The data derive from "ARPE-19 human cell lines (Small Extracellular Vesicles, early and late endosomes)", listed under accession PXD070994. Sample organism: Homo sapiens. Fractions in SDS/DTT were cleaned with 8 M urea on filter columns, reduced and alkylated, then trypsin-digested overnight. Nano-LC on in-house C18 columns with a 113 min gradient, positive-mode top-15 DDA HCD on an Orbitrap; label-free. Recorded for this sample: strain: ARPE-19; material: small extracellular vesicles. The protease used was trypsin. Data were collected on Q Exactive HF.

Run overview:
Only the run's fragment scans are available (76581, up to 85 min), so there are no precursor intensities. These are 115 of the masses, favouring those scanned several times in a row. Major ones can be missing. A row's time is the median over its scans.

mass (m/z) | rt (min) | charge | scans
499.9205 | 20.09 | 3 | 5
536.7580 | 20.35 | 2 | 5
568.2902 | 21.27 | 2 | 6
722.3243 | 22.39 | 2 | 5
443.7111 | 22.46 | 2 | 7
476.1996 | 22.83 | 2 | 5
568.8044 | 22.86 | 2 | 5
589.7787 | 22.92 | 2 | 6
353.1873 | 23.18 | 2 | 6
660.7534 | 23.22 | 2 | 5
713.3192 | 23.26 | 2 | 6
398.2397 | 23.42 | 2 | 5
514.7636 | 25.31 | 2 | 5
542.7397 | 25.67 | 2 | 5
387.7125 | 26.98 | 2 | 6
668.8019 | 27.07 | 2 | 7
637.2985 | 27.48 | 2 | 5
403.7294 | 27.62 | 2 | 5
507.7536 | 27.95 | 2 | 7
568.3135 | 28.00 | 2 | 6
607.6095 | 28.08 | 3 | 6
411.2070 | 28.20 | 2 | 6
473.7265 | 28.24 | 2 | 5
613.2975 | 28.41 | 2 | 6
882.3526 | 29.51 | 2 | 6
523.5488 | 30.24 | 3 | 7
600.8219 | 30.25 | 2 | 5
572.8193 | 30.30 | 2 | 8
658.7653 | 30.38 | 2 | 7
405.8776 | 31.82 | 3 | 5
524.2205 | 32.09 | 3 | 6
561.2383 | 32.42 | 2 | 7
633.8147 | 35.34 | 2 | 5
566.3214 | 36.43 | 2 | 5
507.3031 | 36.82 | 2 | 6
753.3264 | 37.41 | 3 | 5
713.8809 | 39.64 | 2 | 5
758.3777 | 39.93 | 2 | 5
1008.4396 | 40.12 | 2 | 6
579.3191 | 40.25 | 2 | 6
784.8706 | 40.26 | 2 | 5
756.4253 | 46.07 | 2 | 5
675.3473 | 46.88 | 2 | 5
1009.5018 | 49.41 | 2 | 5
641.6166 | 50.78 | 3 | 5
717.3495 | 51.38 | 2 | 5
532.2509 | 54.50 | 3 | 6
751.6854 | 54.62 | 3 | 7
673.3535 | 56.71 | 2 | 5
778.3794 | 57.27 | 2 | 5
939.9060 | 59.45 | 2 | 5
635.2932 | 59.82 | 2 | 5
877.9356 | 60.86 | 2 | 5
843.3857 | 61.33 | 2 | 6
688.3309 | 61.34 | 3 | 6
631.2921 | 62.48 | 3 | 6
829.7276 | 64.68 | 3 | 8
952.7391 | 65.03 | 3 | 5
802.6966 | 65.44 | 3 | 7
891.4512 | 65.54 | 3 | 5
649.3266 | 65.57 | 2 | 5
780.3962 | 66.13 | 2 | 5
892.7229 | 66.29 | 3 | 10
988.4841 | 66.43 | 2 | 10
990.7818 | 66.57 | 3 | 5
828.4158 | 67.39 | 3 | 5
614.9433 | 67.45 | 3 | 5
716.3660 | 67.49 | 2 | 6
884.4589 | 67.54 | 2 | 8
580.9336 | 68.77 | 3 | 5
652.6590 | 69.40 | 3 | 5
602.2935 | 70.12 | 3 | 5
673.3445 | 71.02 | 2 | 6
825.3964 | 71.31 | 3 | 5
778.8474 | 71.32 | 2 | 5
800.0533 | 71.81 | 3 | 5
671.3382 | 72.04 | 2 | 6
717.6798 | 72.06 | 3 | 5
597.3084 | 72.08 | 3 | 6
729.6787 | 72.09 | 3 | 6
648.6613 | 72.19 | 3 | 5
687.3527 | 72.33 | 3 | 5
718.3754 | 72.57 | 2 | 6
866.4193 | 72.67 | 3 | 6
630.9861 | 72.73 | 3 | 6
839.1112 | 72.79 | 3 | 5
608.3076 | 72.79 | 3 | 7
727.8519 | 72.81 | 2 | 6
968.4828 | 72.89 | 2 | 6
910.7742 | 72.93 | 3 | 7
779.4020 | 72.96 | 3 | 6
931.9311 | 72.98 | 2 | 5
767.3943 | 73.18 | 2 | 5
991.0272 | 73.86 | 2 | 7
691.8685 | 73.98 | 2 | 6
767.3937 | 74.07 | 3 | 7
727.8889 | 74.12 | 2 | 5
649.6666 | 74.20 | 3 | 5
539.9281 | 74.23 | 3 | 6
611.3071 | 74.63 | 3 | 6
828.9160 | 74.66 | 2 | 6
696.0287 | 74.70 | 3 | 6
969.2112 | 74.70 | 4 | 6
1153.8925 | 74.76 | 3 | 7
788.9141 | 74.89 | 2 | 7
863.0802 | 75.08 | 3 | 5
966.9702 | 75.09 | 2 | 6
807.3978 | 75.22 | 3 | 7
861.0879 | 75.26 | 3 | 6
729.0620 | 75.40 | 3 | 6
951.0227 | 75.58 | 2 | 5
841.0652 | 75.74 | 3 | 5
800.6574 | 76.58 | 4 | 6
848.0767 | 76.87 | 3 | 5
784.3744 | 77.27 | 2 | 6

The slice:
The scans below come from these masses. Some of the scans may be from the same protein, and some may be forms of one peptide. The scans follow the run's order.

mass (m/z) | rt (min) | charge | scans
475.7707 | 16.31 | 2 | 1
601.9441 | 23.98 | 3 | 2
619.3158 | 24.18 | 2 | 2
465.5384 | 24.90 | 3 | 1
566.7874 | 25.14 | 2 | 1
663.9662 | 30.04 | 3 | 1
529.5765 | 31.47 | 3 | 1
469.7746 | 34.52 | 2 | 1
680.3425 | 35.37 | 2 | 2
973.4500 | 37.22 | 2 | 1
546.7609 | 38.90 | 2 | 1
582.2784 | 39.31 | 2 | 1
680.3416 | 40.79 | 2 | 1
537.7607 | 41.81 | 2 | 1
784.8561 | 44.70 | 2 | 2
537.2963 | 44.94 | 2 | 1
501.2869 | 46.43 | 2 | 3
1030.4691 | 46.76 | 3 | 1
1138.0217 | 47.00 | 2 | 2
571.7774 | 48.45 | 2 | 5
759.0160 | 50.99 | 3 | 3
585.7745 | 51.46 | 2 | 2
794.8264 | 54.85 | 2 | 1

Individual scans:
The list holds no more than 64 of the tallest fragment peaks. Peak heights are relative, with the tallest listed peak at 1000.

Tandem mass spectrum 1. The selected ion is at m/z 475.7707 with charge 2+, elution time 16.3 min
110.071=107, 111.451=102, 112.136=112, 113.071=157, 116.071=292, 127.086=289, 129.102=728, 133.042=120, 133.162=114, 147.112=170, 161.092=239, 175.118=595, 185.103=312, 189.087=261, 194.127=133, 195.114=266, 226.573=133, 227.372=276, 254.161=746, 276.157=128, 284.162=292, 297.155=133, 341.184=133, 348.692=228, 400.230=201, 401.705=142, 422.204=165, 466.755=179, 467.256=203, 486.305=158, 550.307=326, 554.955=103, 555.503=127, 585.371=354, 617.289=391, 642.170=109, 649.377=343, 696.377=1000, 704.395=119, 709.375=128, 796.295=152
Fragment matches: 129.102 y1-H2O | 147.112 y1 | 161.092 a2 | 189.087 b2 | 284.162 b3-H2O | 422.204 y3 | 467.256 parent-NH3++ | 486.305 y4-CH4SO | 550.307 y4 | 585.371 y5-CH4SO | 649.377 y5
Call: STIVKQM(ox)K [secure, 99%]
From: Guanine nucleotide-binding protein G(i) subunit alpha-2 (GNAI2, P04899) (or a close relative)

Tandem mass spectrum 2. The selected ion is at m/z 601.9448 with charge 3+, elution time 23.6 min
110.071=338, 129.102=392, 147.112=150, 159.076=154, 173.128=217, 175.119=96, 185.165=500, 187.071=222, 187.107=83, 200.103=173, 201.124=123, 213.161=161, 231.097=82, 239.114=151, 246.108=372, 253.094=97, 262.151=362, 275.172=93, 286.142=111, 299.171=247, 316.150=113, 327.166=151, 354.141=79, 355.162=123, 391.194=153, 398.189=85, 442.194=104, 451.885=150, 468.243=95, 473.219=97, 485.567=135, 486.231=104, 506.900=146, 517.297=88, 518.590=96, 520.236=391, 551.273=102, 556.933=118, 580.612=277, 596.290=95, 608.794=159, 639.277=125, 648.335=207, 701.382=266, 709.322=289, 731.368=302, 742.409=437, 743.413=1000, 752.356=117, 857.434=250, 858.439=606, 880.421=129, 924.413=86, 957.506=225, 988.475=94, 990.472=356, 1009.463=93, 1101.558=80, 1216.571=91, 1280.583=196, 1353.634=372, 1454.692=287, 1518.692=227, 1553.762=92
Fragment matches: 110.071 imm H | 159.076 a2 | 175.119 y1 | 187.071 b2 | 262.151 y2 | 286.142 b3 | 316.150 int DVT | 354.141 int THD | 391.194 y3 | 398.189 y6++ | 506.900 y12+++ | 520.236 y4 | 580.612 parent-CH4SO+++ | 639.277 b6 | 648.335 y5 | 709.322 y11++ | 731.368 y6-CH4SO | 752.356 b7 | 880.421 b8 | 924.413 y7 | 988.475 y8-CH4SO | 1009.463 b9 | 1101.558 y9-CH4SO | 1280.583 y10 | 1454.692 y12-CH4SO | 1518.692 y12 | 1553.762 y13-CH4SO
Call: ADVTHDLQEM(ox)KEESR [secure, 99%]
From: Solute carrier family 2, facilitated glucose transporter member 1 (SLC2A1, P11166)

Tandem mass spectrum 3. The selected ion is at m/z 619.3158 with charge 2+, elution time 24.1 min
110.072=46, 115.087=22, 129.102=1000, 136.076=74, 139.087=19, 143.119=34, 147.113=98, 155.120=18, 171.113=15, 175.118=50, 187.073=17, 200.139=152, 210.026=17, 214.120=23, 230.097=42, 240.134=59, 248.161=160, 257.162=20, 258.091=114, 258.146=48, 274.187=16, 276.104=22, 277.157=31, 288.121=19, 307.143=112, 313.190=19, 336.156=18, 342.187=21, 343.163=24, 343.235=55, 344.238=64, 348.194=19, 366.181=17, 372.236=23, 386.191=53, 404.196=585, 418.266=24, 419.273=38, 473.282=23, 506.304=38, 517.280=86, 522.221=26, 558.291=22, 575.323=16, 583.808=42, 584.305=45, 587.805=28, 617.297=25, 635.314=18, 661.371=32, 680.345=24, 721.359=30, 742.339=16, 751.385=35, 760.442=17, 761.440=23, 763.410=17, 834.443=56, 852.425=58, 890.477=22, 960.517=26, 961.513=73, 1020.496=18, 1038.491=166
Fragment matches: 129.102 y1-H2O | 136.076 imm Y | 147.113 y1 | 200.139 b2 | 240.134 b3-NH3 | 257.162 b3 | 288.121 int GET | 307.143 y2 | 336.156 int TAY | 348.194 int AYL | 404.196 y3 | 517.280 y4 | 558.291 b6 | 583.808 y10++ | 584.305 y10++ isotope | 680.345 y5 | 721.359 b7 | 751.385 y6 | 834.443 b8 | 852.425 y7 | 1020.496 y9-H2O | 1038.491 y9
Call: AKGETAYLPC(cam)K [secure, 99%]
From: Coxsackievirus and adenovirus receptor (CXADR, P78310)

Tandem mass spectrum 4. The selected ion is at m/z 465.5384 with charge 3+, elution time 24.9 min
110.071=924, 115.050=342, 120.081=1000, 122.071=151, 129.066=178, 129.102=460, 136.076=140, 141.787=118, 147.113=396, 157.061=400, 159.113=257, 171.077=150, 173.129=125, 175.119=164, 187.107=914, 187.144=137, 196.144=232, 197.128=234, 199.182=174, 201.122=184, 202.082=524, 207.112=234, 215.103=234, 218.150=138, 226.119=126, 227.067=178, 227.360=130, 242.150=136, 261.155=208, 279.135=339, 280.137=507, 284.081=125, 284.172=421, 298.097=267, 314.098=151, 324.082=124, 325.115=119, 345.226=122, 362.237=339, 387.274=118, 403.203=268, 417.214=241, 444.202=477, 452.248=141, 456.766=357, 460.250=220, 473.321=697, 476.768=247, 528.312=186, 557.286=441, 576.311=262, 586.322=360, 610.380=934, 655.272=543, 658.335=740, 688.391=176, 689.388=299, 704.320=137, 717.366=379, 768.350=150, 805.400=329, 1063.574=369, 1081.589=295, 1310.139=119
Fragment matches: 110.071 imm H | 120.081 imm F | 129.102 y1-H2O | 147.113 y1 | 202.082 b2 | 284.172 y2 | 314.098 b3-NH3 | 403.203 y6++ | 444.202 y3 | 557.286 y4 | 658.335 y5 | 805.400 y6
Call: SNEDGSFTIC(cam)HK [secure, 99%]
From: Copine-8 (CPNE8, Q86YQ8)

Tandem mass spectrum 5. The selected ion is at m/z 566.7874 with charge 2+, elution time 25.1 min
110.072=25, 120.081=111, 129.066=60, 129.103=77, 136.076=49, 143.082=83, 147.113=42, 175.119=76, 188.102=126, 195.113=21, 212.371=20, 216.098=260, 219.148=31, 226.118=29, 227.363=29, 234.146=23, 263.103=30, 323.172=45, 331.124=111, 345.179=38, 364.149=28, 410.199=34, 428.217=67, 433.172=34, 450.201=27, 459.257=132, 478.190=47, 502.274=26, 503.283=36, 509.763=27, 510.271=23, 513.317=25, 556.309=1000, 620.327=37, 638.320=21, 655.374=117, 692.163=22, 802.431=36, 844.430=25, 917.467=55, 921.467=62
Fragment matches: 120.081 imm F | 129.103 y1-H2O | 147.113 y1 | 188.102 a2 | 195.113 int PP | 216.098 b2 | 226.118 int PQ | 234.146 y2 | 263.103 int DF | 323.172 int PPQ | 331.124 b3 | 345.179 y3-NH3 | 364.149 int TDF | 410.199 int PPQS | 459.257 y4 | 478.190 b4 | 509.763 y9++ | 556.309 y5 | 655.374 y6 | 802.431 y7 | 917.467 y8
Call: NTDFVPPQSK [secure, 99%]
From: Isoform 3 of Kinesin-like protein KIF23 (KIF23, Q02241-3)

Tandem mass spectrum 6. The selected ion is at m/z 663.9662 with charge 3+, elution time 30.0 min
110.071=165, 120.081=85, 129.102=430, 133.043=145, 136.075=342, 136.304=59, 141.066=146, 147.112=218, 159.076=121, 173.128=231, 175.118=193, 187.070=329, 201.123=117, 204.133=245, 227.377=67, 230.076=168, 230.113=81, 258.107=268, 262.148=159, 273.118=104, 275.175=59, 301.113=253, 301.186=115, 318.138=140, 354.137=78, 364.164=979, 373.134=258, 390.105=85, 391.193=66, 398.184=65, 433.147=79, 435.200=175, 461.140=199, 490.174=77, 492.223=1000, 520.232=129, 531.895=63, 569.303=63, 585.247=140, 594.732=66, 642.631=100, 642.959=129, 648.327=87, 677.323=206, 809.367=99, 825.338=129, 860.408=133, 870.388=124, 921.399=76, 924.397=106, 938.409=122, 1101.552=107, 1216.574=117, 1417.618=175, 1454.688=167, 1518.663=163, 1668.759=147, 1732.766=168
Compared with scan 2, the neutral mass is about 186.06 Da heavier. Recurring here: scan 2's y1, y2, y3, y4, y5, y6++, y7 and y12. Moved by the same mass: scan 2's b2 to 373.134 (b4 here), b6 to 825.338 (b8 here), b7 to 938.409 (b9 here).
Fragment matches: 110.071 imm H | 159.076 a2 | 175.118 y1 | 187.070 b2 | 230.113 a3 | 258.107 b3 | 262.148 y2 | 354.137 int THD | 373.134 b4 | 391.193 y3 | 398.184 y6++ | 520.232 y4 | 642.631 parent-CH4SO+++ | 648.327 y5 | 809.367 y13++ | 825.338 b8 | 860.408 y7-CH4SO | 924.397 y7 | 938.409 b9 | 1101.552 y9-CH4SO | 1216.574 y10-CH4SO | 1417.618 y11 | 1518.663 y12 | 1668.759 y14-CH4SO | 1732.766 y14
Call: (fo)-GTADVTHDLQEM(ox)KEESR [favoured, 70%]; GT(fo)ADVTHDLQEM(ox)KEESR [outside chance, 10%]
The doubt is over which residue is modified.
From: Solute carrier family 2, facilitated glucose transporter member 1 (SLC2A1, P11166), if the peptide is right

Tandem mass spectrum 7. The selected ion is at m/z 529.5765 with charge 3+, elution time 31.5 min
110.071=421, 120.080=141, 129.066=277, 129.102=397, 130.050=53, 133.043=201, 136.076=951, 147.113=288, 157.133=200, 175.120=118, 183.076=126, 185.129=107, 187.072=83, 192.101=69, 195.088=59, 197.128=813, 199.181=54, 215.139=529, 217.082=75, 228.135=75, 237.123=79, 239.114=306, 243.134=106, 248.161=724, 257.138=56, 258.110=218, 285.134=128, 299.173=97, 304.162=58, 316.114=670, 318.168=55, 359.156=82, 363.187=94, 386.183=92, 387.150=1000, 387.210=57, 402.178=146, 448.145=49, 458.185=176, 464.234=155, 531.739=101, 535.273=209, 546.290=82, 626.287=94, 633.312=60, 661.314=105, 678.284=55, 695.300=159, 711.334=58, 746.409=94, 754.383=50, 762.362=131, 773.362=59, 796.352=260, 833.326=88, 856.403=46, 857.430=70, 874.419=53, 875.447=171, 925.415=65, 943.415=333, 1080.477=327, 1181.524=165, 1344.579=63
Fragment matches: 110.071 imm H | 120.080 imm F | 129.102 y1-H2O | 133.043 imm C(cam) | 136.076 imm Y | 147.113 y1 | 215.139 a2 | 217.082 int TD | 239.114 int TH | 243.134 b2 | 248.161 y2 | 257.138 int HF-CO | 285.134 int HF | 363.187 y3 | 386.183 int THF | 402.178 int YTH | 464.234 y4 | 531.739 y9-H2O++ | 535.273 y5 | 626.287 b5-H2O | 695.300 y6 | 773.362 b6-H2O | 796.352 y7 | 925.415 y8-H2O | 943.415 y8 | 1080.477 y9 | 1181.524 y10 | 1344.579 y11
Call: EIYTHFTC(cam)ATDTK [secure, 99%]
From: Guanine nucleotide-binding protein G(i) subunit alpha-2 (GNAI2, P04899) (or a close relative)
Apparently also in the isolation window: NKHEAMITDLEER, charge 3, m/z 529.26; its peaks: 175.120 y1 | 304.162 y2 | 546.290 y4 | 661.314 y5 | 762.362 y6 | 875.447 y7

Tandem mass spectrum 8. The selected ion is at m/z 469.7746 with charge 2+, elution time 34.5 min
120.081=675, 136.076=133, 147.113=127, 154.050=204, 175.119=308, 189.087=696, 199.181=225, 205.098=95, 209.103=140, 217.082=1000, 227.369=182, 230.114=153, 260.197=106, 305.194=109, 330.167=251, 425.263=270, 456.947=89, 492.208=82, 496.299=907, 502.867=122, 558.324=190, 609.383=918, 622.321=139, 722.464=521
Fragment matches: 175.119 y1 | 189.087 a2 | 217.082 b2 | 305.194 y5++ | 330.167 b3 | 496.299 y4 | 609.383 y5 | 722.464 y6
Call: ESLLHLAR [probable, 95%]
From: EF-hand calcium-binding domain-containing protein 4B (CRACR2A, Q9BSW2)

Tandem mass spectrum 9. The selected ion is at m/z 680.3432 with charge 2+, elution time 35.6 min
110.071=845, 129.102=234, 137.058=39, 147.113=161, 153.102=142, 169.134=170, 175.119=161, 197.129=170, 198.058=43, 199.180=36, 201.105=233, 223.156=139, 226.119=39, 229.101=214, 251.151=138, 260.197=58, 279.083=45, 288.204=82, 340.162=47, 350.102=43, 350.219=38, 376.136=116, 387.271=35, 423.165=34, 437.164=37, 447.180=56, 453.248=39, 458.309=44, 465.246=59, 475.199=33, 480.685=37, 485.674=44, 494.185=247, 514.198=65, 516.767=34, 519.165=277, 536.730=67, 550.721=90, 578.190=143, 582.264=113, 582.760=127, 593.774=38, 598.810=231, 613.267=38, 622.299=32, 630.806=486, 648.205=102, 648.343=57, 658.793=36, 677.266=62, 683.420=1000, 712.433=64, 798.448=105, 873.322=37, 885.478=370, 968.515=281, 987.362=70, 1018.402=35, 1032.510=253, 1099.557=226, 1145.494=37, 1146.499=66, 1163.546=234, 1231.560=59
Fragment matches: 169.134 a2 | 175.119 y1 | 197.129 b2 | 288.204 y2 | 350.102 int M(ox)SD | 376.136 int PMM(ox) | 387.271 y3 | 458.309 y4 | 475.199 b4 | 516.767 y9++ | 598.810 y11-CH4SO++ | 613.267 b6-CH4SO | 622.299 y11-NH3++ | 630.806 y11++ | 648.343 parent-CH4SO++ | 677.266 b6 | 683.420 y6 | 798.448 y7 | 885.478 y8 | 968.515 y9-CH4SO | 1032.510 y9 | 1099.557 y10-CH4SO | 1163.546 y10
Call: VPMM(ox)SDPQAVLR [secure, 99%]
From: Pigment epithelium-derived factor (SERPINF1, Q95121, Bos taurus), a common contaminant

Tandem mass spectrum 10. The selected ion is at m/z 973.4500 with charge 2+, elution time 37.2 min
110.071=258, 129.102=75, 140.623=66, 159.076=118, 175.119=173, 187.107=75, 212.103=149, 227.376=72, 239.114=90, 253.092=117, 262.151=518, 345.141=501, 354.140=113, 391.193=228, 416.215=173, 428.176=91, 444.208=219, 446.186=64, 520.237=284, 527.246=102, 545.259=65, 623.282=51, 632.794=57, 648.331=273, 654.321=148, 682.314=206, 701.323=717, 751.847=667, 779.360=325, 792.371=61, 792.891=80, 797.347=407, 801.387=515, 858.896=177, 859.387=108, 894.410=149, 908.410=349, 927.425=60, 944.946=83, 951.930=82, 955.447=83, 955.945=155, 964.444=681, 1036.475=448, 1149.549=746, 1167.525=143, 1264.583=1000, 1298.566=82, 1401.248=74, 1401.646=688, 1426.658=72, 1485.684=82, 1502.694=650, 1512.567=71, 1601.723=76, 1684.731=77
Compared with scan 2, the neutral mass is about 142.07 Da heavier. Shared peaks include that scan's y1, y2, y3, y4 and y5.
Fragment matches: 110.071 imm H | 159.076 b2 | 175.119 y1 | 212.103 b3-H2O | 239.114 int TH | 253.092 int HD | 262.151 y2 | 345.141 b4 | 354.140 int THD | 391.193 y3 | 416.215 a5 | 444.208 b5 | 520.237 y4 | 527.246 b6-H2O | 545.259 b6 | 632.794 y10++ | 648.331 y5 | 654.321 a7 | 682.314 b7 | 701.323 y11++ | 751.847 y12++ | 779.360 y6 | 792.371 y13-H2O++ | 797.347 b8 | 801.387 y13++ | 858.896 y14++ | 894.410 y15++ | 908.410 y7 | 944.946 y16++ | 964.444 parent-H2O++ | 1036.475 y8 | 1149.549 y9 | 1167.525 b11 | 1264.583 y10 | 1298.566 b12 | 1401.646 y11 | 1426.658 b13 | 1502.694 y12 | 1684.731 b15
Call: GTADVTHDLQEMKEESR [secure, 99%]
From: Solute carrier family 2, facilitated glucose transporter member 1 (SLC2A1, P11166)

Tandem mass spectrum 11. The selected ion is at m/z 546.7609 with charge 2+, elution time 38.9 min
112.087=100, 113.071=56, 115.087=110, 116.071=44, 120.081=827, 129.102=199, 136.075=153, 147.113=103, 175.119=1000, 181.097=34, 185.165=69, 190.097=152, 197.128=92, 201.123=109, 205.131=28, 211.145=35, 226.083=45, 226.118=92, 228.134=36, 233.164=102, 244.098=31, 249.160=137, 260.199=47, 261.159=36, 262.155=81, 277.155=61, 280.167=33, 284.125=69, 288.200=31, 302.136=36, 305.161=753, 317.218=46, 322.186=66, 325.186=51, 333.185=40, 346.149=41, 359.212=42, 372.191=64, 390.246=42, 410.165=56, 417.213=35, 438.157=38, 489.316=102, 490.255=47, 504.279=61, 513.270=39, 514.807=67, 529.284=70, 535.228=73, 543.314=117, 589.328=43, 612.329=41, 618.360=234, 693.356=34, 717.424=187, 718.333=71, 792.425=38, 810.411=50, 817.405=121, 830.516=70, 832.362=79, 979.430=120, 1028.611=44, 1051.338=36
Fragment matches: 120.081 imm F | 129.102 y1-H2O | 147.113 y1 | 233.164 a2 | 261.159 b2 | 535.228 y4 | 832.362 b7 | 979.430 y8
Call: LFD(-h2o)SIC(cam)NNK [uncertain, 45%]; LFDS(-h2o)IC(cam)NNK [outside chance, 20%]
The doubt is over which residue is modified.
From: Guanine nucleotide-binding protein G(i) subunit alpha-2 (GNAI2, P04899) (or a close relative), if the peptide is right

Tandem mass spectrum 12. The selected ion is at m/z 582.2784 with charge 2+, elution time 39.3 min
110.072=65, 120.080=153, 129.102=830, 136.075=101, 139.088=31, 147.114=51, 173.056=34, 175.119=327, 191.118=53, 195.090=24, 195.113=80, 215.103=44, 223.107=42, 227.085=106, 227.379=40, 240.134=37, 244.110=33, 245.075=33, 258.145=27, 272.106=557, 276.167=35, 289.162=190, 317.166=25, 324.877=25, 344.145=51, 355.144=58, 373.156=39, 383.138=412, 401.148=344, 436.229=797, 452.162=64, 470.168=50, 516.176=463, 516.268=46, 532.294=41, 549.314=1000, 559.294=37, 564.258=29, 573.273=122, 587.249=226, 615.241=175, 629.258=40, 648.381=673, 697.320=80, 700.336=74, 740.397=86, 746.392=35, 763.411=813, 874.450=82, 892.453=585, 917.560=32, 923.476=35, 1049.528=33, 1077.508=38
Fragment matches: 120.080 imm F | 175.119 y1 | 215.103 int DV | 240.134 int KE-H2O | 244.110 a2 | 245.075 int ED | 258.145 int KE | 272.106 b2 | 289.162 y2 | 344.145 int EDV | 373.156 a3 | 383.138 b3-H2O | 401.148 b3 | 436.229 y3 | 516.176 b4 | 549.314 y4 | 573.273 parent-H2O++ | 587.249 a5 | 615.241 b5 | 648.381 y5 | 763.411 y6 | 874.450 y7-H2O | 892.453 y7
Call: C(pyrocam)KEDVIFNR [favoured, 75%]
From: Sulfotransferase 1E1 (SULT1E1, P49888), if the peptide is right

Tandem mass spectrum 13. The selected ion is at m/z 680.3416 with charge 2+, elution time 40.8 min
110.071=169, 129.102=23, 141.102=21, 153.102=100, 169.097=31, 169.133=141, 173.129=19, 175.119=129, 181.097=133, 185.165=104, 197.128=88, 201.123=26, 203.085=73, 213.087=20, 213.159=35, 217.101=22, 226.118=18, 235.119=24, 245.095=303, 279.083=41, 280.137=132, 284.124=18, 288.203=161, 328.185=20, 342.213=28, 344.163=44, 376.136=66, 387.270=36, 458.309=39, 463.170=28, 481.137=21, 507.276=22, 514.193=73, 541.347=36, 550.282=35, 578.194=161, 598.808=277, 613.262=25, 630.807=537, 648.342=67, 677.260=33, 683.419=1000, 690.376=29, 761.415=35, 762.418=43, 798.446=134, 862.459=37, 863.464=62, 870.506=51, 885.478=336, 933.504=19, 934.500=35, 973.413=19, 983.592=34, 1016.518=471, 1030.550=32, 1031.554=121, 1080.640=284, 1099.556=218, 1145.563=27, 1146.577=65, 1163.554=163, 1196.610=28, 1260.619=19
Same precursor as scan 9, but 5 min later. A modification may sit on another residue here, which would move the fragments between the two sites. Recurring here: scan 9's y2, y3, y4, y6, y7, y8, y10 and y11++.
Fragment matches: 169.133 a2 | 175.119 y1 | 197.128 b2 | 213.087 int DP | 217.101 int PM(ox)-CO | 226.118 int PQ | 245.095 int PM(ox) | 279.083 int M(ox)M | 288.203 y2 | 342.213 y6++ | 344.163 b3 | 376.136 int PM(ox)M | 387.270 y3 | 458.309 y4 | 463.170 int PM(ox)MS | 578.194 int PM(ox)MSD | 598.808 y11-CH4SO++ | 613.262 b6-CH4SO | 630.807 y11++ | 648.342 parent-CH4SO++ | 677.260 b6 | 683.419 y6 | 798.446 y7 | 885.478 y8 | 973.413 b9 | 1016.518 y9 | 1099.556 y10-CH4SO | 1163.554 y10 | 1196.610 y11-CH4SO
Call: VPM(ox)MSDPQAVLR [secure, 99%]
From: Pigment epithelium-derived factor (SERPINF1, Q95121, Bos taurus), a common contaminant
Apparently also in the isolation window: VIDPATATSVDLR, charge 2, m/z 679.37; its peaks: 213.159 b2 | 328.185 b3 | 690.376 y6 | 761.415 y7 | 862.459 y8 | 933.504 y9 | 1030.550 y10

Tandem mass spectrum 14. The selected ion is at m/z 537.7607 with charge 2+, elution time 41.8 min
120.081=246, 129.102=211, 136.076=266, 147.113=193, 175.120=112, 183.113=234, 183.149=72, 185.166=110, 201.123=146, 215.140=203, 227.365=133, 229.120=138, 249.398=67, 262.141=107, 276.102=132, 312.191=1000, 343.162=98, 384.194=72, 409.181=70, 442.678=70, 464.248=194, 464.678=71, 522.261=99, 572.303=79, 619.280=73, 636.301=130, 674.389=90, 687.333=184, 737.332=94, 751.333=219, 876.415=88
Fragment matches: 129.102 y1-H2O | 147.113 y1 | 183.113 a2 | 262.141 y2 | 343.162 int LDN | 409.181 y3 | 522.261 y4 | 572.303 y5-CH4SO | 619.280 y5-NH3 | 636.301 y5 | 687.333 y6-CH4SO | 751.333 y6
Call: (pyro)-QVLDNLM(ox)DK [secure, 99%]
From: Ras-associated and pleckstrin homology domains-containing protein 1 (RAPH1, Q70E73)

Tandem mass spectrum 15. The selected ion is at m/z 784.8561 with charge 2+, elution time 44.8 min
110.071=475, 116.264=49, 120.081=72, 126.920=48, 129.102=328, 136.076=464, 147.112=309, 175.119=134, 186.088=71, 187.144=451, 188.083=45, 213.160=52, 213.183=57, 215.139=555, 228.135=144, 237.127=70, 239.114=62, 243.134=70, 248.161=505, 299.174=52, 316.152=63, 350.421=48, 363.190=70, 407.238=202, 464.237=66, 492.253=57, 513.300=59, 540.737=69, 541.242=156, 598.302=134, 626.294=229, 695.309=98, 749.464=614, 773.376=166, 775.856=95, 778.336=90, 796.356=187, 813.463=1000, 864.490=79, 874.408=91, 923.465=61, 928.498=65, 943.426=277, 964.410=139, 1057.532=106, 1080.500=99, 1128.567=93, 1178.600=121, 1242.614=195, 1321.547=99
Compared with scan 7, the neutral mass is about 18.01 Da lighter. Shared peaks include scan 7's b2, y1, y2, y3, y4, y6, y7 and y8.
Fragment matches: 110.071 imm H | 120.081 imm F | 129.102 y1-H2O | 136.076 imm Y | 147.112 y1 | 215.139 a2 | 243.134 b2 | 248.161 y2 | 363.190 y3 | 464.237 y4 | 540.737 y9++ | 598.302 a5 | 626.294 b5 | 695.309 y6 | 773.376 b6 | 775.856 parent-H2O++ | 778.336 y7-H2O | 796.356 y7 | 874.408 b7 | 943.426 y8 | 1321.547 b11
Call: EIYT(-h2o)HFTC(cam)ATDTK [probable, 85%]
From: Guanine nucleotide-binding protein G(i) subunit alpha-2 (GNAI2, P04899) (or a close relative)

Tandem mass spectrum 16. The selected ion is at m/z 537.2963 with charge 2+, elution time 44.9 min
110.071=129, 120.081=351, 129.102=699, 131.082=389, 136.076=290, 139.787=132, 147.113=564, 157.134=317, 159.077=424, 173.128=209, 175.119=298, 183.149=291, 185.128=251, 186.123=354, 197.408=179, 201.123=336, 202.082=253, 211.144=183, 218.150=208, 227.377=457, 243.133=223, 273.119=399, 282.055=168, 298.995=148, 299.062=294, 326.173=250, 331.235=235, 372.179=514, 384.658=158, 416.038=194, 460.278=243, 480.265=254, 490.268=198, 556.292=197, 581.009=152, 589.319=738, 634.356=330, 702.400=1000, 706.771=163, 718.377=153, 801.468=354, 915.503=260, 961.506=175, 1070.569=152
Fragment matches: 129.102 y1-H2O | 131.082 a2 | 147.113 y1 | 159.077 b2 | 201.123 y2-NH3 | 218.150 y2 | 273.119 b3 | 331.235 y3 | 372.179 int LEE | 460.278 y4 | 589.319 y5 | 702.400 y6 | 801.468 y7 | 915.503 y8
Call: ASNVLEEIAK [secure, 99%]
From: Pecanex-like protein 4 (PCNX4, Q63HM2)

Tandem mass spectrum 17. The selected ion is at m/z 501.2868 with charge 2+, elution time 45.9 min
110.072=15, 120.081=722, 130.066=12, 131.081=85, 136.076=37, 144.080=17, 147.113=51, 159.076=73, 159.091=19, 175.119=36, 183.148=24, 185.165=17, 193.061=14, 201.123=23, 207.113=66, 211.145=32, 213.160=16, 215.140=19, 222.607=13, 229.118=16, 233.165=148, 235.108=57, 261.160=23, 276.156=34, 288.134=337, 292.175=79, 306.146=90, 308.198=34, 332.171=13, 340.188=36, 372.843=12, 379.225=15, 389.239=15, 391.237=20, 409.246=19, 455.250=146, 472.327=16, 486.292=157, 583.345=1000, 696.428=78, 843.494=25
Fragment matches: 120.081 imm F | 131.081 a2 | 147.113 y1 | 159.076 b2 | 183.148 int IP-CO | 207.113 int SF-CO | 211.145 int IP | 233.165 int FI-CO | 235.108 int SF | 261.160 int FI | 276.156 y2 | 288.134 b3-H2O | 292.175 y5++ | 306.146 b3 | 308.198 int IPP | 340.188 int PLE | 389.239 y3 | 486.292 y4 | 583.345 y5 | 696.428 y6 | 843.494 y7
Call: ASFIPPLEK [secure, 99%]
From: Pigment epithelium-derived factor (SERPINF1, Q95121, Bos taurus), a common contaminant

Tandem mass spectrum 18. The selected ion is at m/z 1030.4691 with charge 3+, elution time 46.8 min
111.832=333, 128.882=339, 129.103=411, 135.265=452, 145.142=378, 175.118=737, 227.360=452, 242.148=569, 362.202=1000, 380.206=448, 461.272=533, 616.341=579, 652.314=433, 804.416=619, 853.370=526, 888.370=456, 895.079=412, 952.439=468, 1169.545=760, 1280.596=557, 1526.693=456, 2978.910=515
Fragment matches: none made
Call: none found

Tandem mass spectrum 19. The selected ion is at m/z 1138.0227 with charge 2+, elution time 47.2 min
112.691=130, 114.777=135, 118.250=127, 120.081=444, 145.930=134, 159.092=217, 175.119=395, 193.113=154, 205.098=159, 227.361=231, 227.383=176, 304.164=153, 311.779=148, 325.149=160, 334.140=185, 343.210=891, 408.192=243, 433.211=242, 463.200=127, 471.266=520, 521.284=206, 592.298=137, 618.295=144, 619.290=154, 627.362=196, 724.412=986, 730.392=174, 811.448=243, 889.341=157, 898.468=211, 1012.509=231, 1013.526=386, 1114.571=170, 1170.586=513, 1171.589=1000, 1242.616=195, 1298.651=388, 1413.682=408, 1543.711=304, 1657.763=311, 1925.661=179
Fragment matches: 120.081 imm F | 159.092 imm W | 175.119 y1 | 205.098 int GF | 304.164 b3 | 334.140 int GFE | 343.210 y3 | 433.211 b4 | 463.200 int FEW | 471.266 y4 | 619.290 b5 | 627.362 y6 | 724.412 y7 | 811.448 y8 | 898.468 y9 | 1012.509 y10 | 1170.586 y12 | 1298.651 y14 | 1413.682 y15
Call: VGFEWNEDGAGTNSSPGVQPAR [secure, 99%]
From: Pigment epithelium-derived factor (SERPINF1, Q95121, Bos taurus), a common contaminant

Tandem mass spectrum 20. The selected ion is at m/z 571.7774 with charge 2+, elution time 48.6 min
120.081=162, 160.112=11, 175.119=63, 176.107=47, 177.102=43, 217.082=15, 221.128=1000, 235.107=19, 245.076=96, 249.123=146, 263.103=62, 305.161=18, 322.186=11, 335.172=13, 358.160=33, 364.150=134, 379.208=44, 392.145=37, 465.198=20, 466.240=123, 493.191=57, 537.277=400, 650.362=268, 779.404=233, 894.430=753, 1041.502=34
Fragment matches: 120.081 imm F | 175.119 y1 | 217.082 int DE-CO | 221.128 a2 | 235.107 int FD-CO | 245.076 int DE | 249.123 b2 | 263.103 int FD | 305.161 y2-NH3 | 322.186 y2 | 358.160 int DEI | 364.150 b3 | 379.208 y3 | 392.145 int FDE | 465.198 a4 | 466.240 y4 | 493.191 b4 | 537.277 y5 | 650.362 y6 | 779.404 y7 | 894.430 y8 | 1041.502 y9
Call: TFDEIASGFR [secure, 99%]
From: Solute carrier family 2, facilitated glucose transporter member 1 (SLC2A1, P11166)

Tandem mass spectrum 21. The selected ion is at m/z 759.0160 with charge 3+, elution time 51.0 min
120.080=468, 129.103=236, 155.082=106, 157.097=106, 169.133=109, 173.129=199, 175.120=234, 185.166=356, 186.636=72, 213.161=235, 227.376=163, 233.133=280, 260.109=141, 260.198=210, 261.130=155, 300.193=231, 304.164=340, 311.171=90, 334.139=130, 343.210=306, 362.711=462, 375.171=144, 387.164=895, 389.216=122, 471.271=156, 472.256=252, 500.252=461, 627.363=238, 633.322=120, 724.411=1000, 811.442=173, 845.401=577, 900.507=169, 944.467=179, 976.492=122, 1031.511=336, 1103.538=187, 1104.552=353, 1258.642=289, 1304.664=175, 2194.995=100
The same neutral mass as scan 19, in a different charge state, but 4 min later. Recurring here: that scan's b3, y1, y3, y4, y6, y7 and y8.
Fragment matches: 120.080 imm F | 129.103 a2 | 157.097 b2 | 175.120 y1 | 304.164 b3 | 334.139 int GFE | 343.210 y3 | 362.711 y7++ | 471.271 y4 | 627.363 y6 | 724.411 y7 | 811.442 y8
Call: VGFEWNEDGAGTNSSPGVQPAR [probable, 90%]
From: Pigment epithelium-derived factor (SERPINF1, Q95121, Bos taurus), a common contaminant
Apparently also in the isolation window: M(ox)INLSVPDTIDER, charge 2, m/z 759.88; its peaks: 261.130 b2 | 375.171 b3 | 633.322 y5 | 845.401 y7 | 944.467 y8 | 1031.511 y9

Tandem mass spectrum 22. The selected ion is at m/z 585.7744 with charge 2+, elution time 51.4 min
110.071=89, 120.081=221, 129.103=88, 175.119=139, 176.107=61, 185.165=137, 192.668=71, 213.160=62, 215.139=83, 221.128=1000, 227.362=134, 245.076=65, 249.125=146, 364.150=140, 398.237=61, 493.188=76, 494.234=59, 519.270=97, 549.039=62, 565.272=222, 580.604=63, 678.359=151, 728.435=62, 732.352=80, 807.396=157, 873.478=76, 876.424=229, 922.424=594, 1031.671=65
Relative to scan 20, this peptide measures about 27.99 Da heavier. Recurring here: scan 20's b2, b3, b4 and y1. Shifted by that mass: that scan's y4 to 494.234, y5 to 565.272, y6 to 678.359, y7 to 807.396, y8 to 922.424.
Fragment matches: 120.081 imm F | 175.119 y1 | 221.128 a2 | 245.076 int DE | 249.125 b2 | 364.150 b3 | 493.188 b4 | 494.234 y4 | 565.272 y5 | 678.359 y6 | 807.396 y7 | 922.424 y8
Call: TFDEIAS(fo)GFR [probable, 85%]
From: Solute carrier family 2, facilitated glucose transporter member 1 (SLC2A1, P11166)

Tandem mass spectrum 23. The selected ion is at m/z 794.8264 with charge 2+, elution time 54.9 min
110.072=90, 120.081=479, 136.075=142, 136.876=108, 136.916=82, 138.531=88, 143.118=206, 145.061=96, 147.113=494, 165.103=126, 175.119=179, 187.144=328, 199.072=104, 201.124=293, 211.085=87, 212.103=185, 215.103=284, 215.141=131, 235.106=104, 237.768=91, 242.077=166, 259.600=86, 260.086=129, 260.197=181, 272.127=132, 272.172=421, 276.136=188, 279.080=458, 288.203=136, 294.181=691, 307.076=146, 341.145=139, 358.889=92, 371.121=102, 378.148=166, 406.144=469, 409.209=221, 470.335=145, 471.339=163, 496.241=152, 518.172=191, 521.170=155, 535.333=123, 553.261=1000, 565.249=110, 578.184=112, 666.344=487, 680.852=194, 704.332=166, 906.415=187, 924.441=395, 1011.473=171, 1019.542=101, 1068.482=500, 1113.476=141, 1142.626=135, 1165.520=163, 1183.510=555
Fragment matches: 120.081 imm F | 136.075 imm Y | 145.061 int GS | 147.113 y1 | 215.103 int VD | 242.077 int DGS-H2O | 260.086 int DGS | 279.080 a2 | 294.181 y2 | 307.076 b2 | 378.148 a3 | 406.144 b3 | 409.209 y3 | 496.241 y4 | 521.170 b4 | 553.261 y5 | 666.344 y6 | 906.415 y8-H2O | 924.441 y8 | 1011.473 y9 | 1068.482 y10 | 1183.510 y11
Call: C(pyrocam)YVDGSEEIGSDFK [favoured, 75%]
From: Coxsackievirus and adenovirus receptor (CXADR, P78310), if the peptide is right

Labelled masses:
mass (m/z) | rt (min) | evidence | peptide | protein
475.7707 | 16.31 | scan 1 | STIVKQM(ox)K | GNAI2 (or a close relative)
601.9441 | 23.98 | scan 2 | ADVTHDLQEM(ox)KEESR | SLC2A1
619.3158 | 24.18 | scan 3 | AKGETAYLPC(cam)K | CXADR
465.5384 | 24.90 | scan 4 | SNEDGSFTIC(cam)HK | CPNE8
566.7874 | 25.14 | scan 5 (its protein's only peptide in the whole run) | NTDFVPPQSK | KIF23 (rests on one peptide)
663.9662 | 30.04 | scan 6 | (fo)-GTADVTHDLQEM(ox)KEESR (uncertain) | SLC2A1, if the peptide is right
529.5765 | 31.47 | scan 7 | EIYTHFTC(cam)ATDTK | GNAI2 (or a close relative)
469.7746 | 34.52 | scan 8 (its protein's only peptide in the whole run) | ESLLHLAR | CRACR2A (rests on one peptide)
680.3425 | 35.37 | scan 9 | VPMM(ox)SDPQAVLR | SERPINF1 of Bos taurus, a contaminant
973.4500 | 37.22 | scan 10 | GTADVTHDLQEMKEESR | SLC2A1
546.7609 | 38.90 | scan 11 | LFD(-h2o)SIC(cam)NNK (only a guess) | GNAI2 (or a close relative), if the peptide is right
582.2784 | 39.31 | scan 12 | C(pyrocam)KEDVIFNR (uncertain) | SULT1E1, if the peptide is right
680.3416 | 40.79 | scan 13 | VPM(ox)MSDPQAVLR | SERPINF1 of Bos taurus, a contaminant
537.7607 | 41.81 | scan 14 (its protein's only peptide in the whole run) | (pyro)-QVLDNLM(ox)DK | RAPH1 (rests on one peptide)
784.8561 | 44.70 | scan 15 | EIYT(-h2o)HFTC(cam)ATDTK | GNAI2 (or a close relative)
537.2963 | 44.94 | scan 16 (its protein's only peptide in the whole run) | ASNVLEEIAK | PCNX4 (rests on one peptide)
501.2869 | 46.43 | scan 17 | ASFIPPLEK | SERPINF1 of Bos taurus, a contaminant
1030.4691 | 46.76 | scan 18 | unknown | -
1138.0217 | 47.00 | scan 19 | VGFEWNEDGAGTNSSPGVQPAR | SERPINF1 of Bos taurus, a contaminant
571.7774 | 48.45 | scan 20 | TFDEIASGFR | SLC2A1
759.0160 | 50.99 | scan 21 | VGFEWNEDGAGTNSSPGVQPAR | SERPINF1 of Bos taurus, a contaminant
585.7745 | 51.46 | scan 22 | TFDEIAS(fo)GFR | SLC2A1
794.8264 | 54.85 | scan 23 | C(pyrocam)YVDGSEEIGSDFK (uncertain) | CXADR, if the peptide is right

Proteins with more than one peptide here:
- Scans 1, 7 and 15: 2 peptides of Guanine nucleotide-binding protein G(i) subunit alpha-2 (GNAI2, P04899). These scans cover residues 47-54 and 319-331 of its 355 residues. Each could also come from a close relative. Scan 11 may belong here too.
- Scans 2, 10, 20 and 22: 3 peptides of Solute carrier family 2, facilitated glucose transporter member 1 (SLC2A1, P11166). These scans cover residues 233-249 and 459-468 of its 492 residues. Scan 6 may belong here too.
- Scans 9, 13, 17, 19 and 21: 3 peptides of Pigment epithelium-derived factor (SERPINF1, Q95121, Bos taurus), a common contaminant. These scans cover residues 150-158, 239-250 and 358-379 of its 416 residues.